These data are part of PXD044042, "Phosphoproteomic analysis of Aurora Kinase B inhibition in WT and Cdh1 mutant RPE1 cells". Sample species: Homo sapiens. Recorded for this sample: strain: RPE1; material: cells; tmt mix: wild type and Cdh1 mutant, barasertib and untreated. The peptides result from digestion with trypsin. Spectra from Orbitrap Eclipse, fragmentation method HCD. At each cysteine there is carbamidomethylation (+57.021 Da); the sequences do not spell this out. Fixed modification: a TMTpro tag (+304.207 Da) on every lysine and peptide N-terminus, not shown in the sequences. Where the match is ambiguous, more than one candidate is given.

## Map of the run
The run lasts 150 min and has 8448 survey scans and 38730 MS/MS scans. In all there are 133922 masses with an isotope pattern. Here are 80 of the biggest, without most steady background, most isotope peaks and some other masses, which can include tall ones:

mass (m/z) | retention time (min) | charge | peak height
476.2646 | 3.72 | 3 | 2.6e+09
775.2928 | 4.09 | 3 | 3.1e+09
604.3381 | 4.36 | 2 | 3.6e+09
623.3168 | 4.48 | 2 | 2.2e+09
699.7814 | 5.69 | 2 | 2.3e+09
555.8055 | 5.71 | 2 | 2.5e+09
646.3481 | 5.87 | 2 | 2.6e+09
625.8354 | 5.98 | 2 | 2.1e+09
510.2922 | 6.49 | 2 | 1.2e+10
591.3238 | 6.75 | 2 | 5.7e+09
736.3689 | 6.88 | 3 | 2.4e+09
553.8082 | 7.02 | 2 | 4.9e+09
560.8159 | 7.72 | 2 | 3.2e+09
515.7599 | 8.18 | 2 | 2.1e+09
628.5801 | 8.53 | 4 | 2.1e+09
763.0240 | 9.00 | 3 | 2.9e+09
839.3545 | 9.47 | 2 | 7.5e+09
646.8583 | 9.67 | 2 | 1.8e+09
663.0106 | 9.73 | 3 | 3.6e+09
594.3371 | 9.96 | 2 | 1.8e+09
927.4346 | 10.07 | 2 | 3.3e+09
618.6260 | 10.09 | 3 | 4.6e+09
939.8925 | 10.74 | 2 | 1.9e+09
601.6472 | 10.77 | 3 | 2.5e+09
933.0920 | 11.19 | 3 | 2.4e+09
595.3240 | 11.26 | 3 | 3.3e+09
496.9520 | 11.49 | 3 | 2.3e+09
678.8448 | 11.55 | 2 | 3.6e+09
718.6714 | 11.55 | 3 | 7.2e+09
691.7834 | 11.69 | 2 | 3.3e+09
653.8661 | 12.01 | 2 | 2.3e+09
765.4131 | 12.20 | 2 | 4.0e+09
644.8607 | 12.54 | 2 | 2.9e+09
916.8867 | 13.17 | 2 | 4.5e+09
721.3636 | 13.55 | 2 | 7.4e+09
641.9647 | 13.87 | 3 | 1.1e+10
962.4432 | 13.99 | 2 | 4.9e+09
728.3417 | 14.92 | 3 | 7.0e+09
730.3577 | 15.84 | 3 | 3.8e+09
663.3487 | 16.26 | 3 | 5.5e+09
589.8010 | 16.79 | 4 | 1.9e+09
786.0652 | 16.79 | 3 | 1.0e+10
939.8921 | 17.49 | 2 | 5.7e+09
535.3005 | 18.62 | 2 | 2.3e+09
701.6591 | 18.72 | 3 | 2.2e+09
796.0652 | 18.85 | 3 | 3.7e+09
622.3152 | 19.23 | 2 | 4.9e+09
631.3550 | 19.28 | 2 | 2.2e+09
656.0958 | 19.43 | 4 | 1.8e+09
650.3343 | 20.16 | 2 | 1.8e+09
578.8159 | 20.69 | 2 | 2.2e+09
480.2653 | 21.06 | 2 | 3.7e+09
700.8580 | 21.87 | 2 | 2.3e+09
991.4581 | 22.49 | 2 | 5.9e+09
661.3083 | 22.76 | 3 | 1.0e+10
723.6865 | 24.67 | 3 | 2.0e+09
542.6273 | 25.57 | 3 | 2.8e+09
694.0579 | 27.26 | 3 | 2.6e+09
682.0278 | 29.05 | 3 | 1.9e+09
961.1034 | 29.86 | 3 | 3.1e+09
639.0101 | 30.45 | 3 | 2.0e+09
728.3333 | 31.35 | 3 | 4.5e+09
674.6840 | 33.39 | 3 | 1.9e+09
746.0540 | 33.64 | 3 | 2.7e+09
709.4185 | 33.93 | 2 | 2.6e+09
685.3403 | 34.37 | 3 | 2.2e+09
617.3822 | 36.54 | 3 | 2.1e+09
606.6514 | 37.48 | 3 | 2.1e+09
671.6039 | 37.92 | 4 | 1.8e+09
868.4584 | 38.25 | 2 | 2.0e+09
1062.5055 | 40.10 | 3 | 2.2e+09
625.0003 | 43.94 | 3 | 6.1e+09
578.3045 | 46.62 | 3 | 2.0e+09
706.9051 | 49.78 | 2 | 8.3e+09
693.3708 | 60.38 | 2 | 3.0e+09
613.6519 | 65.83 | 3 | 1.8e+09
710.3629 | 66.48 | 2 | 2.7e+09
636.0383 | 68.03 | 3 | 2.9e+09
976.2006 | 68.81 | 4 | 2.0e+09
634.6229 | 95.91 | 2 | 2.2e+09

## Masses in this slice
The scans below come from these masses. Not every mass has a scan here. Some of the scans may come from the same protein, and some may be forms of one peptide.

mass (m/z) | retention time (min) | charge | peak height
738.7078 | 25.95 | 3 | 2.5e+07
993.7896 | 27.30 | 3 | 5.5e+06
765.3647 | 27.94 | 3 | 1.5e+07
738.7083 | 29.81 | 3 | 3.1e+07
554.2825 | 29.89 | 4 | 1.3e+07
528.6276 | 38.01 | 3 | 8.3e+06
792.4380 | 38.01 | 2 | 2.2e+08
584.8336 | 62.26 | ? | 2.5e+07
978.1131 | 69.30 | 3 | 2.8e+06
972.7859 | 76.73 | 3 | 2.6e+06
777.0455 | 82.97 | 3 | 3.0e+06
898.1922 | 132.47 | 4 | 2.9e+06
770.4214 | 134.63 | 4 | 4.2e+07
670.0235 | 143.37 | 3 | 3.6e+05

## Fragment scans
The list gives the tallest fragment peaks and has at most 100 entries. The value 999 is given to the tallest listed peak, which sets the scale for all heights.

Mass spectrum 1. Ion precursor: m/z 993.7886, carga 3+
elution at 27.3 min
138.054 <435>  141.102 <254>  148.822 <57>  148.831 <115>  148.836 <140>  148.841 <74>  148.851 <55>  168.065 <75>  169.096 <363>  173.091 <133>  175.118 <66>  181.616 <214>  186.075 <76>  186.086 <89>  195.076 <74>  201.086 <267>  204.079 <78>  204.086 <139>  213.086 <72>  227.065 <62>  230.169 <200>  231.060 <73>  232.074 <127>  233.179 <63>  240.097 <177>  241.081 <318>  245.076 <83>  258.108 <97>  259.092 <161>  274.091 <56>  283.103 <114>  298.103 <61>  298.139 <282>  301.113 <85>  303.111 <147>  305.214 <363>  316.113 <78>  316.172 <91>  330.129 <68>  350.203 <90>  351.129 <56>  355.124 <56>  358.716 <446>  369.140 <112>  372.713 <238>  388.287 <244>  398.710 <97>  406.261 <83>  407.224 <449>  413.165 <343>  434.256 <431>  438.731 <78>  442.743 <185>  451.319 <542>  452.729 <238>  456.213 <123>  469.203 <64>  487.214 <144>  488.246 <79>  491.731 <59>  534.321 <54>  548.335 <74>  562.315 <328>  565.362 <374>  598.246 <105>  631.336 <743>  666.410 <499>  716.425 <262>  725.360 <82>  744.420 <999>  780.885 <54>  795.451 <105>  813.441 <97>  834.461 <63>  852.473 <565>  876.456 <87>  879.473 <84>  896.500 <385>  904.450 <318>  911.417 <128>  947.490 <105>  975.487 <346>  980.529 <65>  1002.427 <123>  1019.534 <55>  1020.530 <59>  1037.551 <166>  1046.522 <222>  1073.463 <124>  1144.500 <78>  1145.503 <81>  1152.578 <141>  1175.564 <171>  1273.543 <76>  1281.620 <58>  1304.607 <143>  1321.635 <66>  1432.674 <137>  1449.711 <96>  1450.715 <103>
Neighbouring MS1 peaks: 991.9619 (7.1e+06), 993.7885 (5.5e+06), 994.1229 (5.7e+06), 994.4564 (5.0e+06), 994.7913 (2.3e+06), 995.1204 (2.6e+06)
Labelled peaks: 141.102 (PA-CO internal) | 169.096 (PA internal) | 173.091 (AE-CO internal) | 186.086 (GQ internal) | 201.086 (AE internal) | 204.079 (CA-CO internal) | 227.065 (ED-H2O internal) | 232.074 (CA internal) | 240.097 (EQ-H2O internal) | 241.081 (EE-H2O internal) | 245.076 (ED internal) | 258.108 (EQ internal) | 259.092 (EE internal) | 298.103 (AED-H2O internal) | 298.139 (PAE internal) | 301.113 (DGQ internal) | 303.111 (CAA internal) | 305.214 (whole tag) | 316.113 (AED internal) | 330.129 (AEE internal) | 406.261 (a1) | 413.165 (PAED internal) | 434.256 (b1) | 451.319 (y1) | 534.321 (a2) | 548.335 (y2-NH3) | 562.315 (b2) | 565.362 (y2) | 598.246 (PAEDGQ internal) | 631.336 (b3-H3PO4) | 666.410 (y3) | 725.360 (y11(2+)) | 744.420 (b4-H3PO4) | 795.451 (y4) | 834.461 (y5-H2O) | 852.473 (y5) | 904.450 (b5-H3PO4) | 975.487 (b6-H3PO4) | 980.529 (y6) | 1002.427 (b5) | 1019.534 (y7-H2O) | 1020.530 (y7-NH3) | 1037.551 (y7) | 1046.522 (b7-H3PO4) | 1073.463 (b6) | 1144.500 (b7) | 1145.503 (b7+i) | 1152.578 (y8) | 1175.564 (b8-H3PO4) | 1273.543 (b8) | 1281.620 (y9) | 1304.607 (b9-H3PO4) | 1432.674 (b10-H3PO4) | 1449.711 (y11) | 1450.715 (y11+i)
Matches:
1. EQS(+79.97)ICAAEEQPAEDGQGETNK [almost certain]
Source protein: Translocation protein SEC63 homolog (SEC63, Q9UGP8)

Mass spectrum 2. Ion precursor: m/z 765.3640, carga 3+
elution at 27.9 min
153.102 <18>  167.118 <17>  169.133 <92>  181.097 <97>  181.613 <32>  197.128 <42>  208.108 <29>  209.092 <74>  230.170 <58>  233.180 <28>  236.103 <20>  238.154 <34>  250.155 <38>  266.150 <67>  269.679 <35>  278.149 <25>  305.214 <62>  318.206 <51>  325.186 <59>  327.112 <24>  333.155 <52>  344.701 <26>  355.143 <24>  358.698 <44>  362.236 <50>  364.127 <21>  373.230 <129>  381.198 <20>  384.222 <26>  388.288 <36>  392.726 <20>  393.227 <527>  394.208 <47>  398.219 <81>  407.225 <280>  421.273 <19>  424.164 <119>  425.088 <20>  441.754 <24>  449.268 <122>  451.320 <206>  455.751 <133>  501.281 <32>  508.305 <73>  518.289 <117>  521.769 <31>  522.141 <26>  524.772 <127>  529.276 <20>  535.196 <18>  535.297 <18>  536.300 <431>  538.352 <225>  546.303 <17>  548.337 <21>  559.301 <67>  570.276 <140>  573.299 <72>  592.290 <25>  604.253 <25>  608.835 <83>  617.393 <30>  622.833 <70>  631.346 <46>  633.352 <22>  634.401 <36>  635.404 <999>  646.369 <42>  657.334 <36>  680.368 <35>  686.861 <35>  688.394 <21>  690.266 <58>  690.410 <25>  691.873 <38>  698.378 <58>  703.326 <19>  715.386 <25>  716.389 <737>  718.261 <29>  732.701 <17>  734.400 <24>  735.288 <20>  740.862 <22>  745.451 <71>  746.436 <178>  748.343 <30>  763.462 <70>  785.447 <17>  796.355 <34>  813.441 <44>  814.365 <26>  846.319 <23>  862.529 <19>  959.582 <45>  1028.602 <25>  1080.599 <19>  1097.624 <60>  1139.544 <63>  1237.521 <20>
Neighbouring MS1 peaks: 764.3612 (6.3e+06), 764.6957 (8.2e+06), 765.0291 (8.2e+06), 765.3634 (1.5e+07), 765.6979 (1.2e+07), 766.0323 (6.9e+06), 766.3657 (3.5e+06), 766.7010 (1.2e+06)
Labelled peaks: 169.133 (PV-CO internal) | 197.128 (PV internal) | 269.679 (y2(2+)) | 305.214 (whole tag) | 318.206 (y3(2+)) | 325.186 (PVQ internal) | 355.143 (PPC internal) | 362.236 (b1) | 364.127 (S(+79.97)PV internal) | 373.230 (y4-H2O(2+)) | 421.273 (a2) | 425.088 (PCS(+79.97) internal) | 449.268 (b2) | 451.320 (y1) | 508.305 (a3) | 518.289 (b3-H2O) | 522.141 (PPCS(+79.97) internal) | 536.300 (b3) | 538.352 (y2) | 617.393 (y3-H2O) | 633.352 (b4) | 635.404 (y3) | 691.873 (y10-H3PO4(2+)) | 716.389 (b5-H3PO4) | 718.261 (PPCS(+79.97)PV internal) | 732.701 (prec-H3PO4(3+)) | 740.862 (y10(2+)) | 745.451 (y4-H2O) | 746.436 (y4-NH3) | 763.462 (y4) | 796.355 (b5-H2O) | 813.441 (b6-H3PO4) | 814.365 (b5) | 862.529 (y5) | 959.582 (y6) | 1028.602 (y7-H3PO4) | 1237.521 (b9-H3PO4)
Matches:
1. GSSPT(+79.97)PPCS(+79.97)PVQPSK [almost certain]
Source protein: Double-stranded RNA-binding protein Staufen homolog 2 (STAU2, Q9NUL3)

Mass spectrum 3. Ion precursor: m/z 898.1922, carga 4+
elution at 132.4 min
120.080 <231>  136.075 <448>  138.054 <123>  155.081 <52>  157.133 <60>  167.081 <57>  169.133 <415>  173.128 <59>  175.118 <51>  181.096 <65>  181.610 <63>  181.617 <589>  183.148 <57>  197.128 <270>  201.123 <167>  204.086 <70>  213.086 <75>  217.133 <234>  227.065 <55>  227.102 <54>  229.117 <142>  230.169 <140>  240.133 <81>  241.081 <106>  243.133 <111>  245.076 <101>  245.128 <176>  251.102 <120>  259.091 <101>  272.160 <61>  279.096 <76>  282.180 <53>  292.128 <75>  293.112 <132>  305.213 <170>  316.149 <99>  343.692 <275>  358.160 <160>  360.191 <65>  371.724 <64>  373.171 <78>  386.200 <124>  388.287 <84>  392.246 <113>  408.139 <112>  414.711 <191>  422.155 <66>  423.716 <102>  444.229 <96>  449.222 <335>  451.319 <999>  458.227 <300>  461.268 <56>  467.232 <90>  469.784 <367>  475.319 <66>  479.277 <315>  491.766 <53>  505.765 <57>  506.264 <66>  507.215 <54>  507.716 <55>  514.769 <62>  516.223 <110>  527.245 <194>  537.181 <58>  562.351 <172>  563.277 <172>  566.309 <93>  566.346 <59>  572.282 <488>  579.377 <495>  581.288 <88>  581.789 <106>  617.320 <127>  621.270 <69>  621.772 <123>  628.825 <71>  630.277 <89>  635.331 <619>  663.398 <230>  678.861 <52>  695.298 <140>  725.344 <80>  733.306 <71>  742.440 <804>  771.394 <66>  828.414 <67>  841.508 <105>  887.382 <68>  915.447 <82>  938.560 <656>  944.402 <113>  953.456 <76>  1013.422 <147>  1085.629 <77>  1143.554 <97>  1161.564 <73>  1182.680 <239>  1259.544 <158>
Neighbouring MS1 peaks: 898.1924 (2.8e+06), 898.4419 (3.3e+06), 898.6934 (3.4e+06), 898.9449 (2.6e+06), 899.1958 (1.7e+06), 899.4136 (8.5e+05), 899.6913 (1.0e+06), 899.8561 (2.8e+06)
Labelled peaks: 120.080 (immonium F) | 136.075 (immonium Y) | 155.081 (PG internal) | 169.133 (PV-CO internal) | 173.128 (SL-CO internal) | 197.128 (PV internal) | 201.123 (SL internal) | 217.133 (PF-CO internal) | 227.065 (ED-H2O internal) | 227.102 (EP internal) | 229.117 (LD internal) | 241.081 (EE-H2O internal) | 243.133 (LE internal) | 245.076 (ED internal) | 245.128 (PF internal) | 251.102 (DY-CO internal) | 259.091 (EE internal) | 272.160 (SAL internal) | 279.096 (DY internal) | 292.128 (YQ internal) | 293.112 (YE internal) | 305.213 (whole tag) | 316.149 (SLD internal) | 358.160 (LED internal) | 360.191 (PVY internal) | 371.724 (y3(2+)) | 373.171 (GSLD internal) | 392.246 (b1) | 408.139 (EDY internal) | 422.155 (YEE internal) | 451.319 (y1) | 461.268 (b2-H2O) | 469.784 (y5(2+)) | 479.277 (b2) | 527.245 (PGGSLD internal) | 537.181 (EDYE internal) | 562.351 (y2-NH3) | 566.309 (b3) | 579.377 (y2) | 635.331 (b4-H3PO4) | 733.306 (b4) | 742.440 (y3) | 841.508 (y4) | 887.382 (b6) | 915.447 (y12-H2O(2+)) | 938.560 (y5) | 944.402 (b7) | 1013.422 (b8-H2O) | 1085.629 (y6) | 1161.564 (b10-H3PO4) | 1182.680 (y7) | 1259.544 (b10)
Matches:
1. SSSS(+79.97)PGGSLDLVSALEDYEEPFPVYQK [highly likely]
Source protein: IQCJ-SCHIP1 readthrough transcript protein (IQCJ-SCHIP1, B3KU38) (or a close relative)

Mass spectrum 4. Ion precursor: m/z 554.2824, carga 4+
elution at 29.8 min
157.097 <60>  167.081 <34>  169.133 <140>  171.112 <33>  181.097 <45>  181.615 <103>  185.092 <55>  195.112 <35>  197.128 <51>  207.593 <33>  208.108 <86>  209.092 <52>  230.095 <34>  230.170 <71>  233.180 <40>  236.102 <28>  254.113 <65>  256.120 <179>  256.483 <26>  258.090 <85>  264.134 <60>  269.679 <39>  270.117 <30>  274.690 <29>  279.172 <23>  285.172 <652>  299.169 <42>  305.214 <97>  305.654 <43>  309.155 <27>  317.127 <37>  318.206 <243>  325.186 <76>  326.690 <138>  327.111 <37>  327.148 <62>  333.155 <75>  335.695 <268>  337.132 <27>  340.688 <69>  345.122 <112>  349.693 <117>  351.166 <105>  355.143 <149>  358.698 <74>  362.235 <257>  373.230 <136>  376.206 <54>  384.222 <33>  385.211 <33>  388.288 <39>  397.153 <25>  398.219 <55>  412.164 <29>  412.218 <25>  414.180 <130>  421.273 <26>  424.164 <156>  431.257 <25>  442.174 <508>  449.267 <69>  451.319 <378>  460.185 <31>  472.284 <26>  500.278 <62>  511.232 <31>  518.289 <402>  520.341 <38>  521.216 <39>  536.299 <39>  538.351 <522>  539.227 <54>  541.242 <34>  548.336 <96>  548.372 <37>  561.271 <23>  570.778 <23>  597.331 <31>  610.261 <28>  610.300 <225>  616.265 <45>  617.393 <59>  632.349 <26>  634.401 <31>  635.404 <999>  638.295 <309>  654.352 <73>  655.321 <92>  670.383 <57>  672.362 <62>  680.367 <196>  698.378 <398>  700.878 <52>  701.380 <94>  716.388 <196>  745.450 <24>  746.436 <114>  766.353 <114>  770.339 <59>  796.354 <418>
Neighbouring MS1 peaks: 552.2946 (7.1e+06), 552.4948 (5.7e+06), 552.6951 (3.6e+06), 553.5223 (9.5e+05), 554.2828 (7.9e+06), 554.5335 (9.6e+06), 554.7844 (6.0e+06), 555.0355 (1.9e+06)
Compared with scan 2, this peptide measures about 79.97 Da lighter. Shared peaks include scan 2's b1, b2, y1, y2, y2(2+), y3 and y3(2+). Moved by the same mass, divided by the ion's charge: scan 2's y10(2+) to 700.878.
Labelled peaks: 269.679 (y2(2+)) | 305.214 (whole tag) | 318.206 (y3(2+)) | 325.186 (PVQ internal) | 327.111 (PCS-H2O internal) | 345.122 (PCS internal) | 355.143 (PPC internal) | 362.235 (b1) | 373.230 (y4-H2O(2+)) | 412.218 (SPVQ internal) | 421.273 (a2) | 431.257 (b2-H2O) | 442.174 (PPCS internal) | 449.267 (b2) | 451.319 (y1) | 518.289 (b3-H3PO4) | 520.341 (y2-H2O) | 538.351 (y2) | 539.227 (PPCSP internal) | 541.242 (PCSPV internal) | 616.265 (b3) | 617.393 (y3-H2O) | 635.404 (y3) | 638.295 (PPCSPV internal) | 700.878 (y10(2+)) | 716.388 (b5-H3PO4) | 745.450 (y4-H2O) | 746.436 (y4-NH3) | 796.354 (b5-H2O)
Matches:
1. GSS(+79.97)PTPPCSPVQPSK [highly likely]
Source protein: Double-stranded RNA-binding protein Staufen homolog 2 (STAU2, Q9NUL3)

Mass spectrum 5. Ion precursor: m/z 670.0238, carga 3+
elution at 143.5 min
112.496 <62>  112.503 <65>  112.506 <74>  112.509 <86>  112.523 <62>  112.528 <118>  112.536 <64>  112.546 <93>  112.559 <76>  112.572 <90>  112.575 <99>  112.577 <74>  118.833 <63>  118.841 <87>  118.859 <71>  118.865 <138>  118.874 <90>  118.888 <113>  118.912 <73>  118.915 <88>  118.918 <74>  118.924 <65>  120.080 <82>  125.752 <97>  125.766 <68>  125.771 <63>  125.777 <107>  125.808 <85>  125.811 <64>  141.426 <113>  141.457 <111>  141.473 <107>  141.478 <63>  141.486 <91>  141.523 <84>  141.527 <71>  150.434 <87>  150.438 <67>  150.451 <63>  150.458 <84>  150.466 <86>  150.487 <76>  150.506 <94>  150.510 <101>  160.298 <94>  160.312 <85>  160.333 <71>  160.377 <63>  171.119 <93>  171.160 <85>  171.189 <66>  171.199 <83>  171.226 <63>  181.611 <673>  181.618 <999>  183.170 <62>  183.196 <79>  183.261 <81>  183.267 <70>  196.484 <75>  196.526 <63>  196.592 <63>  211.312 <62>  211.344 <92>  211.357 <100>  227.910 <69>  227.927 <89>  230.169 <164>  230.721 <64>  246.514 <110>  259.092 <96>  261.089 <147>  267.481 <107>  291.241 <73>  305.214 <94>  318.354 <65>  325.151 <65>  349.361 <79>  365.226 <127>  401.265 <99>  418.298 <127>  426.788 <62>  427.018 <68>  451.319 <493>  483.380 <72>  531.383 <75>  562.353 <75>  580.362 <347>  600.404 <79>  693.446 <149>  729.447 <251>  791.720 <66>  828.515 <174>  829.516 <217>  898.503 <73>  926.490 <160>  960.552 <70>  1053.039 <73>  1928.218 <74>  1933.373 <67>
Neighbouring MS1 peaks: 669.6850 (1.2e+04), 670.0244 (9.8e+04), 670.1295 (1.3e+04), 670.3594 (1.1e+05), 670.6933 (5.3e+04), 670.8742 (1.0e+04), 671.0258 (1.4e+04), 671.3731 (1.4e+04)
Labelled peaks: 305.214 (whole tag) | 418.298 (b1) | 451.319 (y1) | 531.383 (b2) | 562.353 (y2-H2O) | 580.362 (y2) | 600.404 (b3-H3PO4) | 693.446 (y3) | 729.447 (b4-H3PO4) | 828.515 (b5-H3PO4) | 926.490 (b5)
Matches:
1. LLS(+79.97)EVMEELEK [almost certain]
Source protein: Intraflagellar transport protein 57 homolog (IFT57, Q9NWB7)

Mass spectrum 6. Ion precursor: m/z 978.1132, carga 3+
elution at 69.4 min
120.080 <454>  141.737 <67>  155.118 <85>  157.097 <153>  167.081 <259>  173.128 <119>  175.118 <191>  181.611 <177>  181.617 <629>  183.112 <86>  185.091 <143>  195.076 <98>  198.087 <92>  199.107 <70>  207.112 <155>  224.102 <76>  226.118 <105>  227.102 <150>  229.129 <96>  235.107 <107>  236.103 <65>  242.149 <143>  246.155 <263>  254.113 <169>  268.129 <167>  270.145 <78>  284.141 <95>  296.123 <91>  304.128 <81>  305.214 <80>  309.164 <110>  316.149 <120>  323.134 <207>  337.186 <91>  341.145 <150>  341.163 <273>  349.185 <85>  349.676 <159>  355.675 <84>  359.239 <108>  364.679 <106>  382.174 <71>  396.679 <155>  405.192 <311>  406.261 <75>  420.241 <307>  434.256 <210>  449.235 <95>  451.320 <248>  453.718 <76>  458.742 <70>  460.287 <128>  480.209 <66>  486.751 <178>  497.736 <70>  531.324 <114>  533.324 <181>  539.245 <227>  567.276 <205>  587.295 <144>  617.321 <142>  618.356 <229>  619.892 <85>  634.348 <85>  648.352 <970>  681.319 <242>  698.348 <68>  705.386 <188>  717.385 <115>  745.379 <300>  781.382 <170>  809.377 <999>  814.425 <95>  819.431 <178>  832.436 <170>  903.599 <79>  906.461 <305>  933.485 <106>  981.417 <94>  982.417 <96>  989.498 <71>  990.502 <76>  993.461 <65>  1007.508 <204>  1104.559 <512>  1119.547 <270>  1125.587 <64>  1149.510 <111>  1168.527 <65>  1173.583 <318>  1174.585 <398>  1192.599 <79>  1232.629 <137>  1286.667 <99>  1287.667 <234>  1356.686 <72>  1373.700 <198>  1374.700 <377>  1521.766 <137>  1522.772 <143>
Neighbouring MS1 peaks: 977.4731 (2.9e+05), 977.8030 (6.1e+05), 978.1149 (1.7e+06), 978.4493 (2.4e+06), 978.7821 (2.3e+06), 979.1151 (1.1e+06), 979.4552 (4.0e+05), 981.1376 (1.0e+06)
Labelled peaks: 120.080 (immonium F) | 175.118 (y1) | 229.129 (y2-NH3) | 246.155 (y2) | 305.214 (whole tag) | 359.239 (y3) | 382.174 (SFF internal) | 420.241 (b1) | 460.287 (y4) | 531.324 (y5) | 567.276 (b2) | 587.295 (y12-H3PO4(2+)) | 617.321 (b3-CH4SO) | 618.356 (y6) | 681.319 (b3) | 705.386 (y7) | 745.379 (b4-CH4SO) | 781.382 (a4) | 809.377 (b4) | 819.431 (y8) | 906.461 (y9) | 989.498 (y10-H2O) | 990.502 (y10-H2O+i) | 993.461 (b6) | 1007.508 (y10) | 1104.559 (y11) | 1149.510 (b8-H2O) | 1173.583 (y12-H3PO4) | 1174.585 (y12-H3PO4+i) | 1286.667 (y13-H3PO4) | 1373.700 (y14-H3PO4)
Matches:
1. DM(+15.99)NQPSSSFFSIS(+79.97)PTSNSSATIAR [almost certain]
Source protein: Double-stranded RNA-binding protein Staufen homolog 2 (STAU2, Q9NUL3)

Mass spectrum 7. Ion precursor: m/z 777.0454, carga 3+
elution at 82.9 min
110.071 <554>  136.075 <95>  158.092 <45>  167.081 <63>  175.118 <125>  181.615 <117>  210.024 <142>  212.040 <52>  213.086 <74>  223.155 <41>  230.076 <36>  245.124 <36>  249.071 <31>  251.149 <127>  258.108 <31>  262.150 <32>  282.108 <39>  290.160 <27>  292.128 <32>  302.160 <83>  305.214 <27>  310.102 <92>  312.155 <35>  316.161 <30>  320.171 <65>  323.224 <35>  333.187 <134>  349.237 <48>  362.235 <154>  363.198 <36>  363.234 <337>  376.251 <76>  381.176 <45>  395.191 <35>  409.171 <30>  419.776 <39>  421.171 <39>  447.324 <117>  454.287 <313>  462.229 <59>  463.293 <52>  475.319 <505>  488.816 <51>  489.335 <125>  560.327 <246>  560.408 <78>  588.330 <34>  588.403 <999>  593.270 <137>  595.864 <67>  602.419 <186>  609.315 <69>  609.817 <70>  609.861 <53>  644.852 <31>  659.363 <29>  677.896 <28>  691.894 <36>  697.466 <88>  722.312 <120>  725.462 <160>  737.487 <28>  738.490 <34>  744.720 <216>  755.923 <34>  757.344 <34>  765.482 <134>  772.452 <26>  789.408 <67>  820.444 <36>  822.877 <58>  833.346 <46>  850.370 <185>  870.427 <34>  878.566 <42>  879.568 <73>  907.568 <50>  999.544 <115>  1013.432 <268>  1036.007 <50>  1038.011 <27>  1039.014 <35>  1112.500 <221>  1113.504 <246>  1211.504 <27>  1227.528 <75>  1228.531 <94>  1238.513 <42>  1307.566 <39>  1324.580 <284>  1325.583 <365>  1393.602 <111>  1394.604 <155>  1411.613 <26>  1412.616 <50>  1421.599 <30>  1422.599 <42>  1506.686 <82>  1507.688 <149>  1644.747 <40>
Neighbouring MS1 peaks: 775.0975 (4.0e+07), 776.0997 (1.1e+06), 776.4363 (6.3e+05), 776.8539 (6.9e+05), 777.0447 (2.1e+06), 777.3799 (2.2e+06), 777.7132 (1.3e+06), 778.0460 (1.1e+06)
Labelled peaks: 110.071 (immonium H) | 136.075 (immonium Y) | 158.092 (y1-NH3) | 175.118 (y1) | 213.086 (PD internal) | 223.155 (LH-CO internal) | 245.124 (y2-NH3) | 251.149 (LH internal) | 258.108 (QE internal) | 262.150 (y2) | 292.128 (YQ internal) | 305.214 (whole tag) | 312.155 (PDV internal) | 316.161 (y3-NH3) | 333.187 (y3) | 362.235 (b1) | 363.234 (b4(2+)) | 419.776 (b5(2+)) | 421.171 (YQE internal) | 447.324 (a2) | 454.287 (b6-H3PO4(2+)) | 462.229 (y4) | 475.319 (b2) | 560.327 (b8-H3PO4(2+)) | 560.408 (a3) | 588.403 (b3) | 593.270 (y5) | 609.315 (b8(2+)) | 609.817 (b8(2+)+i) | 609.861 (b9-H3PO4(2+)) | 697.466 (a4) | 722.312 (y6) | 725.462 (b4) | 833.346 (y7-NH3) | 850.370 (y7) | 907.568 (b6-H3PO4) | 1013.432 (y8) | 1112.500 (y9) | 1113.504 (y9+i) | 1227.528 (y10) | 1228.531 (y10+i) | 1324.580 (y11) | 1325.583 (y11+i) | 1393.602 (y12-H3PO4) | 1394.604 (y12-H3PO4+i) | 1506.686 (y13-H3PO4) | 1507.688 (y13-H3PO4+i)
Matches:
1. GILHLS(+79.97)PDVYQEMEASR [almost certain]
Source protein: Double-stranded RNA-binding protein Staufen homolog 2 (STAU2, Q9NUL3)

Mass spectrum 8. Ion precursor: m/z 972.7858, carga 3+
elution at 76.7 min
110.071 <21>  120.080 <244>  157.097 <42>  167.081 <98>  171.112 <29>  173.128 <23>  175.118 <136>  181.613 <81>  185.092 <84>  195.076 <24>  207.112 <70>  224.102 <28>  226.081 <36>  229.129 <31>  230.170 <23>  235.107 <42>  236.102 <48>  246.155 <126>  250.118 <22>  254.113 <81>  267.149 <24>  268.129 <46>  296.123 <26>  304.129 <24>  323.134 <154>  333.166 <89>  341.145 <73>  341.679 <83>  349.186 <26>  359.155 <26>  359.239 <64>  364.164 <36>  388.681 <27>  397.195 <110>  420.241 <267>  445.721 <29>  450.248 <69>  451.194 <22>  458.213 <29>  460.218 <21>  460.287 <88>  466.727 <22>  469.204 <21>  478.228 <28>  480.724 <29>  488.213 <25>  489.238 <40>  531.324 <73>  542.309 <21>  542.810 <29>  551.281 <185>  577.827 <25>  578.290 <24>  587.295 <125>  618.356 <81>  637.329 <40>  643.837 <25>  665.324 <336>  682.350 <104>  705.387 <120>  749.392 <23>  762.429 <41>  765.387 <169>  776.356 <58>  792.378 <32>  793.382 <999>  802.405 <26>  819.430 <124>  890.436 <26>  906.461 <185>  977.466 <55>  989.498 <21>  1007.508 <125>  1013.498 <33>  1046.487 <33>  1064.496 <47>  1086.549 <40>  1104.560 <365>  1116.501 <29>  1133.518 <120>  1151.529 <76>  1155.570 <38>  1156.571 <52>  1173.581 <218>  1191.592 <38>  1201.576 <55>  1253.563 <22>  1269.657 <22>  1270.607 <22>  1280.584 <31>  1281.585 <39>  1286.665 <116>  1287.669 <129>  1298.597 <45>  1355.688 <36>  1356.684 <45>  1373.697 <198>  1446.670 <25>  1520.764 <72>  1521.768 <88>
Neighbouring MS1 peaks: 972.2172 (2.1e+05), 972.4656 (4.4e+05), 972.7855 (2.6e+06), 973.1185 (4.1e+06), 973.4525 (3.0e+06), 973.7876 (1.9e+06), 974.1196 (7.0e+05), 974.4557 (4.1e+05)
Compared with scan 6, this peptide measures about 15.98 Da lighter. The peaks in common include that scan's y4, y5, y6, y7, y8, y9, y10 and y11. Moved by the same mass: that scan's b2 to 551.281, b3 to 665.324, b4 to 793.382, b6 to 977.466.
Labelled peaks: 120.080 (immonium F) | 157.097 (PS-CO internal) | 167.081 (PS-H2O internal) | 175.118 (y1) | 185.092 (PS internal) | 207.112 (SF-CO internal) | 229.129 (y2-NH3) | 235.107 (SF internal) | 246.155 (y2) | 359.155 (PSSS internal) | 359.239 (y3) | 420.241 (b1) | 460.287 (y4) | 469.204 (SSFF internal) | 531.324 (y5) | 551.281 (b2) | 587.295 (y12-H3PO4(2+)) | 618.356 (y6) | 637.329 (a3) | 643.837 (y13-H3PO4(2+)) | 665.324 (b3) | 705.387 (y7) | 765.387 (a4) | 776.356 (b4-NH3) | 793.382 (b4) | 802.405 (y8-NH3) | 819.430 (y8) | 890.436 (b5) | 906.461 (y9) | 977.466 (b6) | 989.498 (y10-H2O) | 1007.508 (y10) | 1013.498 (y20-H3PO4(2+)) | 1046.487 (b7-H2O) | 1064.496 (b7) | 1086.549 (y11-H2O) | 1104.560 (y11) | 1133.518 (b8-H2O) | 1151.529 (b8) | 1173.581 (y12-H3PO4) | 1270.607 (a9) | 1280.584 (b9-H2O) | 1281.585 (b9-H2O+i) | 1286.665 (y13-H3PO4) | 1287.669 (y13-H3PO4+i) | 1298.597 (b9) | 1373.697 (y14-H3PO4) | 1520.764 (y15-H3PO4) | 1521.768 (y15-H3PO4+i)
Matches:
1. DMNQPSSSFFSIS(+79.97)PTSNSSATIAR [almost certain]
Source protein: Double-stranded RNA-binding protein Staufen homolog 2 (STAU2, Q9NUL3)

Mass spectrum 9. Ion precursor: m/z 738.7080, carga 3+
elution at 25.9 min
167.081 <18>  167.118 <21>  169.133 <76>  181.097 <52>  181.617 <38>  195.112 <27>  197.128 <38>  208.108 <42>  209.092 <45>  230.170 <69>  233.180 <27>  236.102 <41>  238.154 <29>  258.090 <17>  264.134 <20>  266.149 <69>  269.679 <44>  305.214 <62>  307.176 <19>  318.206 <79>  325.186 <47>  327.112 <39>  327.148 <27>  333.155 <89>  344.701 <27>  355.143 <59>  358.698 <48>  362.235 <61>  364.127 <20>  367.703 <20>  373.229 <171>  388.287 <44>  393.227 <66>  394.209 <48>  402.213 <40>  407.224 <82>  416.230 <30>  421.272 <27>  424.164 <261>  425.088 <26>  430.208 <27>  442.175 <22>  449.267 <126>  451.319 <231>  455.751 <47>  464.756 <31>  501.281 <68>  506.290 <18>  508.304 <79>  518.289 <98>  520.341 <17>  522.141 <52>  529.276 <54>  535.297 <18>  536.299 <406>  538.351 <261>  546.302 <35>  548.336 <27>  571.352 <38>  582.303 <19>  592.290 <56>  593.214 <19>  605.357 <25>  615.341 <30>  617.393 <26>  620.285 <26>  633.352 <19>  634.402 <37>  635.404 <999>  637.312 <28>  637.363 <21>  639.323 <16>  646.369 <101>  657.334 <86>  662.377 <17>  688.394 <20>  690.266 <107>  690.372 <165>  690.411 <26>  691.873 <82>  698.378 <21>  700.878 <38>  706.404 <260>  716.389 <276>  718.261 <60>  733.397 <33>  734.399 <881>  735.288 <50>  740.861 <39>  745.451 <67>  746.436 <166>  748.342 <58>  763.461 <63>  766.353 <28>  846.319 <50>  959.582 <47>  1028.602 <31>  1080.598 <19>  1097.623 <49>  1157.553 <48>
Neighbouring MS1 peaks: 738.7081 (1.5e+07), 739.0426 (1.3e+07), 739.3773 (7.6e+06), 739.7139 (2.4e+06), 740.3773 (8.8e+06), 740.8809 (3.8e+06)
Same neutral mass as scan 4, at another charge, but 4 min earlier. A modification may sit on another residue here, which would move the fragments between the two sites. Shared peaks include that scan's b1, b2, y1, y2, y2(2+), y3 and y3(2+).
Labelled peaks: 167.118 (PP-CO internal) | 169.133 (PV-CO internal) | 195.112 (PP internal) | 197.128 (PV internal) | 258.090 (PC internal) | 269.679 (y2(2+)) | 305.214 (whole tag) | 318.206 (y3(2+)) | 325.186 (PVQ internal) | 355.143 (PPC internal) | 362.235 (b1) | 364.127 (S(+79.97)PV internal) | 373.229 (y4-H2O(2+)) | 421.272 (a2) | 425.088 (PCS(+79.97) internal) | 449.267 (b2) | 451.319 (y1) | 508.304 (a3) | 518.289 (b3-H2O) | 520.341 (y2-H2O) | 522.141 (PPCS(+79.97) internal) | 536.299 (b3) | 538.351 (y2) | 605.357 (a4) | 615.341 (b4-H2O) | 617.393 (y3-H2O) | 633.352 (b4) | 635.404 (y3) | 691.873 (y10-H3PO4(2+)) | 706.404 (a5) | 716.389 (b5-H2O) | 718.261 (PPCS(+79.97)PV internal) | 734.399 (b5) | 740.861 (y10(2+)) | 745.451 (y4-H2O) | 746.436 (y4-NH3) | 763.461 (y4) | 959.582 (y6) | 1028.602 (y7-H3PO4) | 1157.553 (b9-H3PO4)
Matches:
1. GSSPTPPCS(+79.97)PVQPSK [almost certain]
Source protein: Double-stranded RNA-binding protein Staufen homolog 2 (STAU2, Q9NUL3)

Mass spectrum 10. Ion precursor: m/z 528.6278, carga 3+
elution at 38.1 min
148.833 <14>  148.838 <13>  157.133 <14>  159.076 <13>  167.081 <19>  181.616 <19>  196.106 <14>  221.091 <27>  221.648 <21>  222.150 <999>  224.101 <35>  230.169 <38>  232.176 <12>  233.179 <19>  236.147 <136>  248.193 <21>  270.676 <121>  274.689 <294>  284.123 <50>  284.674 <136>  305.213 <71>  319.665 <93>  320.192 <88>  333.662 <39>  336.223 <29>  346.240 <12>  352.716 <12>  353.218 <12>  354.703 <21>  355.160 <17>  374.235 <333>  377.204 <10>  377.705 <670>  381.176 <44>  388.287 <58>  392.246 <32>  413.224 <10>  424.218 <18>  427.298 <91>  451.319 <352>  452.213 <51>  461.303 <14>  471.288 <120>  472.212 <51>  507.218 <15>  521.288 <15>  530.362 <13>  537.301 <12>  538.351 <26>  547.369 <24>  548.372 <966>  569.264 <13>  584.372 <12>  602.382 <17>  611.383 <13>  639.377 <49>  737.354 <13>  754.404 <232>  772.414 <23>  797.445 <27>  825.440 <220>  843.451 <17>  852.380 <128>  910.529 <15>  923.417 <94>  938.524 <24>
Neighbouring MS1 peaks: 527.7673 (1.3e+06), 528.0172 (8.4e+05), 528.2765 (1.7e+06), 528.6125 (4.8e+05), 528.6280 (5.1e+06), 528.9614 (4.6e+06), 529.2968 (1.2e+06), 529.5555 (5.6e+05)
Labelled peaks: 274.689 (y2(2+)) | 284.123 (PAD internal) | 305.213 (whole tag) | 355.160 (PADA internal) | 381.176 (PPAD internal) | 451.319 (y1) | 452.213 (PPADA internal) | 471.288 (b2-H3PO4) | 472.212 (b1) | 530.362 (y2-H2O) | 548.372 (y2) | 569.264 (b2) | 639.377 (b4-H3PO4) | 737.354 (b4) | 754.404 (b5-H3PO4) | 825.440 (b6-H3PO4) | 852.380 (b5) | 923.417 (b6) | 938.524 (b7-H3PO4)
Matches:
1. S(+79.97)PPADAIPK [almost certain]
Source protein: Regulator of chromosome condensation (RCC1, P18754)

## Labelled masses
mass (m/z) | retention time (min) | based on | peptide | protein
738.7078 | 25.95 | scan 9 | GSSPTPPCS(+79.97)PVQPSK | STAU2
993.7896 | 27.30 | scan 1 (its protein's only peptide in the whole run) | EQS(+79.97)ICAAEEQPAEDGQGETNK | SEC63 (rests on one peptide)
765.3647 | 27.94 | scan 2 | GSSPT(+79.97)PPCS(+79.97)PVQPSK | STAU2
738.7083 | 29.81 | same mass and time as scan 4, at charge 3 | GSS(+79.97)PTPPCSPVQPSK | STAU2
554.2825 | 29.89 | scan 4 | GSS(+79.97)PTPPCSPVQPSK | STAU2
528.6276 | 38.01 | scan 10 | S(+79.97)PPADAIPK | RCC1
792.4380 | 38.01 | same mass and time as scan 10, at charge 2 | S(+79.97)PPADAIPK | RCC1
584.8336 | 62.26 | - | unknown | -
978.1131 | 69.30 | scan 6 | DM(+15.99)NQPSSSFFSIS(+79.97)PTSNSSATIAR | STAU2
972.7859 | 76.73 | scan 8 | DMNQPSSSFFSIS(+79.97)PTSNSSATIAR | STAU2
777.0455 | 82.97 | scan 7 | GILHLS(+79.97)PDVYQEMEASR | STAU2
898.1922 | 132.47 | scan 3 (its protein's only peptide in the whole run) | SSSS(+79.97)PGGSLDLVSALEDYEEPFPVYQK | IQCJ-SCHIP1 (or a close relative) (rests on one peptide)
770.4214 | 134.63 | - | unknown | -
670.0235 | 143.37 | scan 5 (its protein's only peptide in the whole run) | LLS(+79.97)EVMEELEK | IFT57 (rests on one peptide)

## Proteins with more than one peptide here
- Scans 2, 4, 6, 7, 8 and 9: 3 peptides of Double-stranded RNA-binding protein Staufen homolog 2 (STAU2, Q9NUL3). These scans cover residues 411-427, 443-466 and 484-498 of its 570 residues.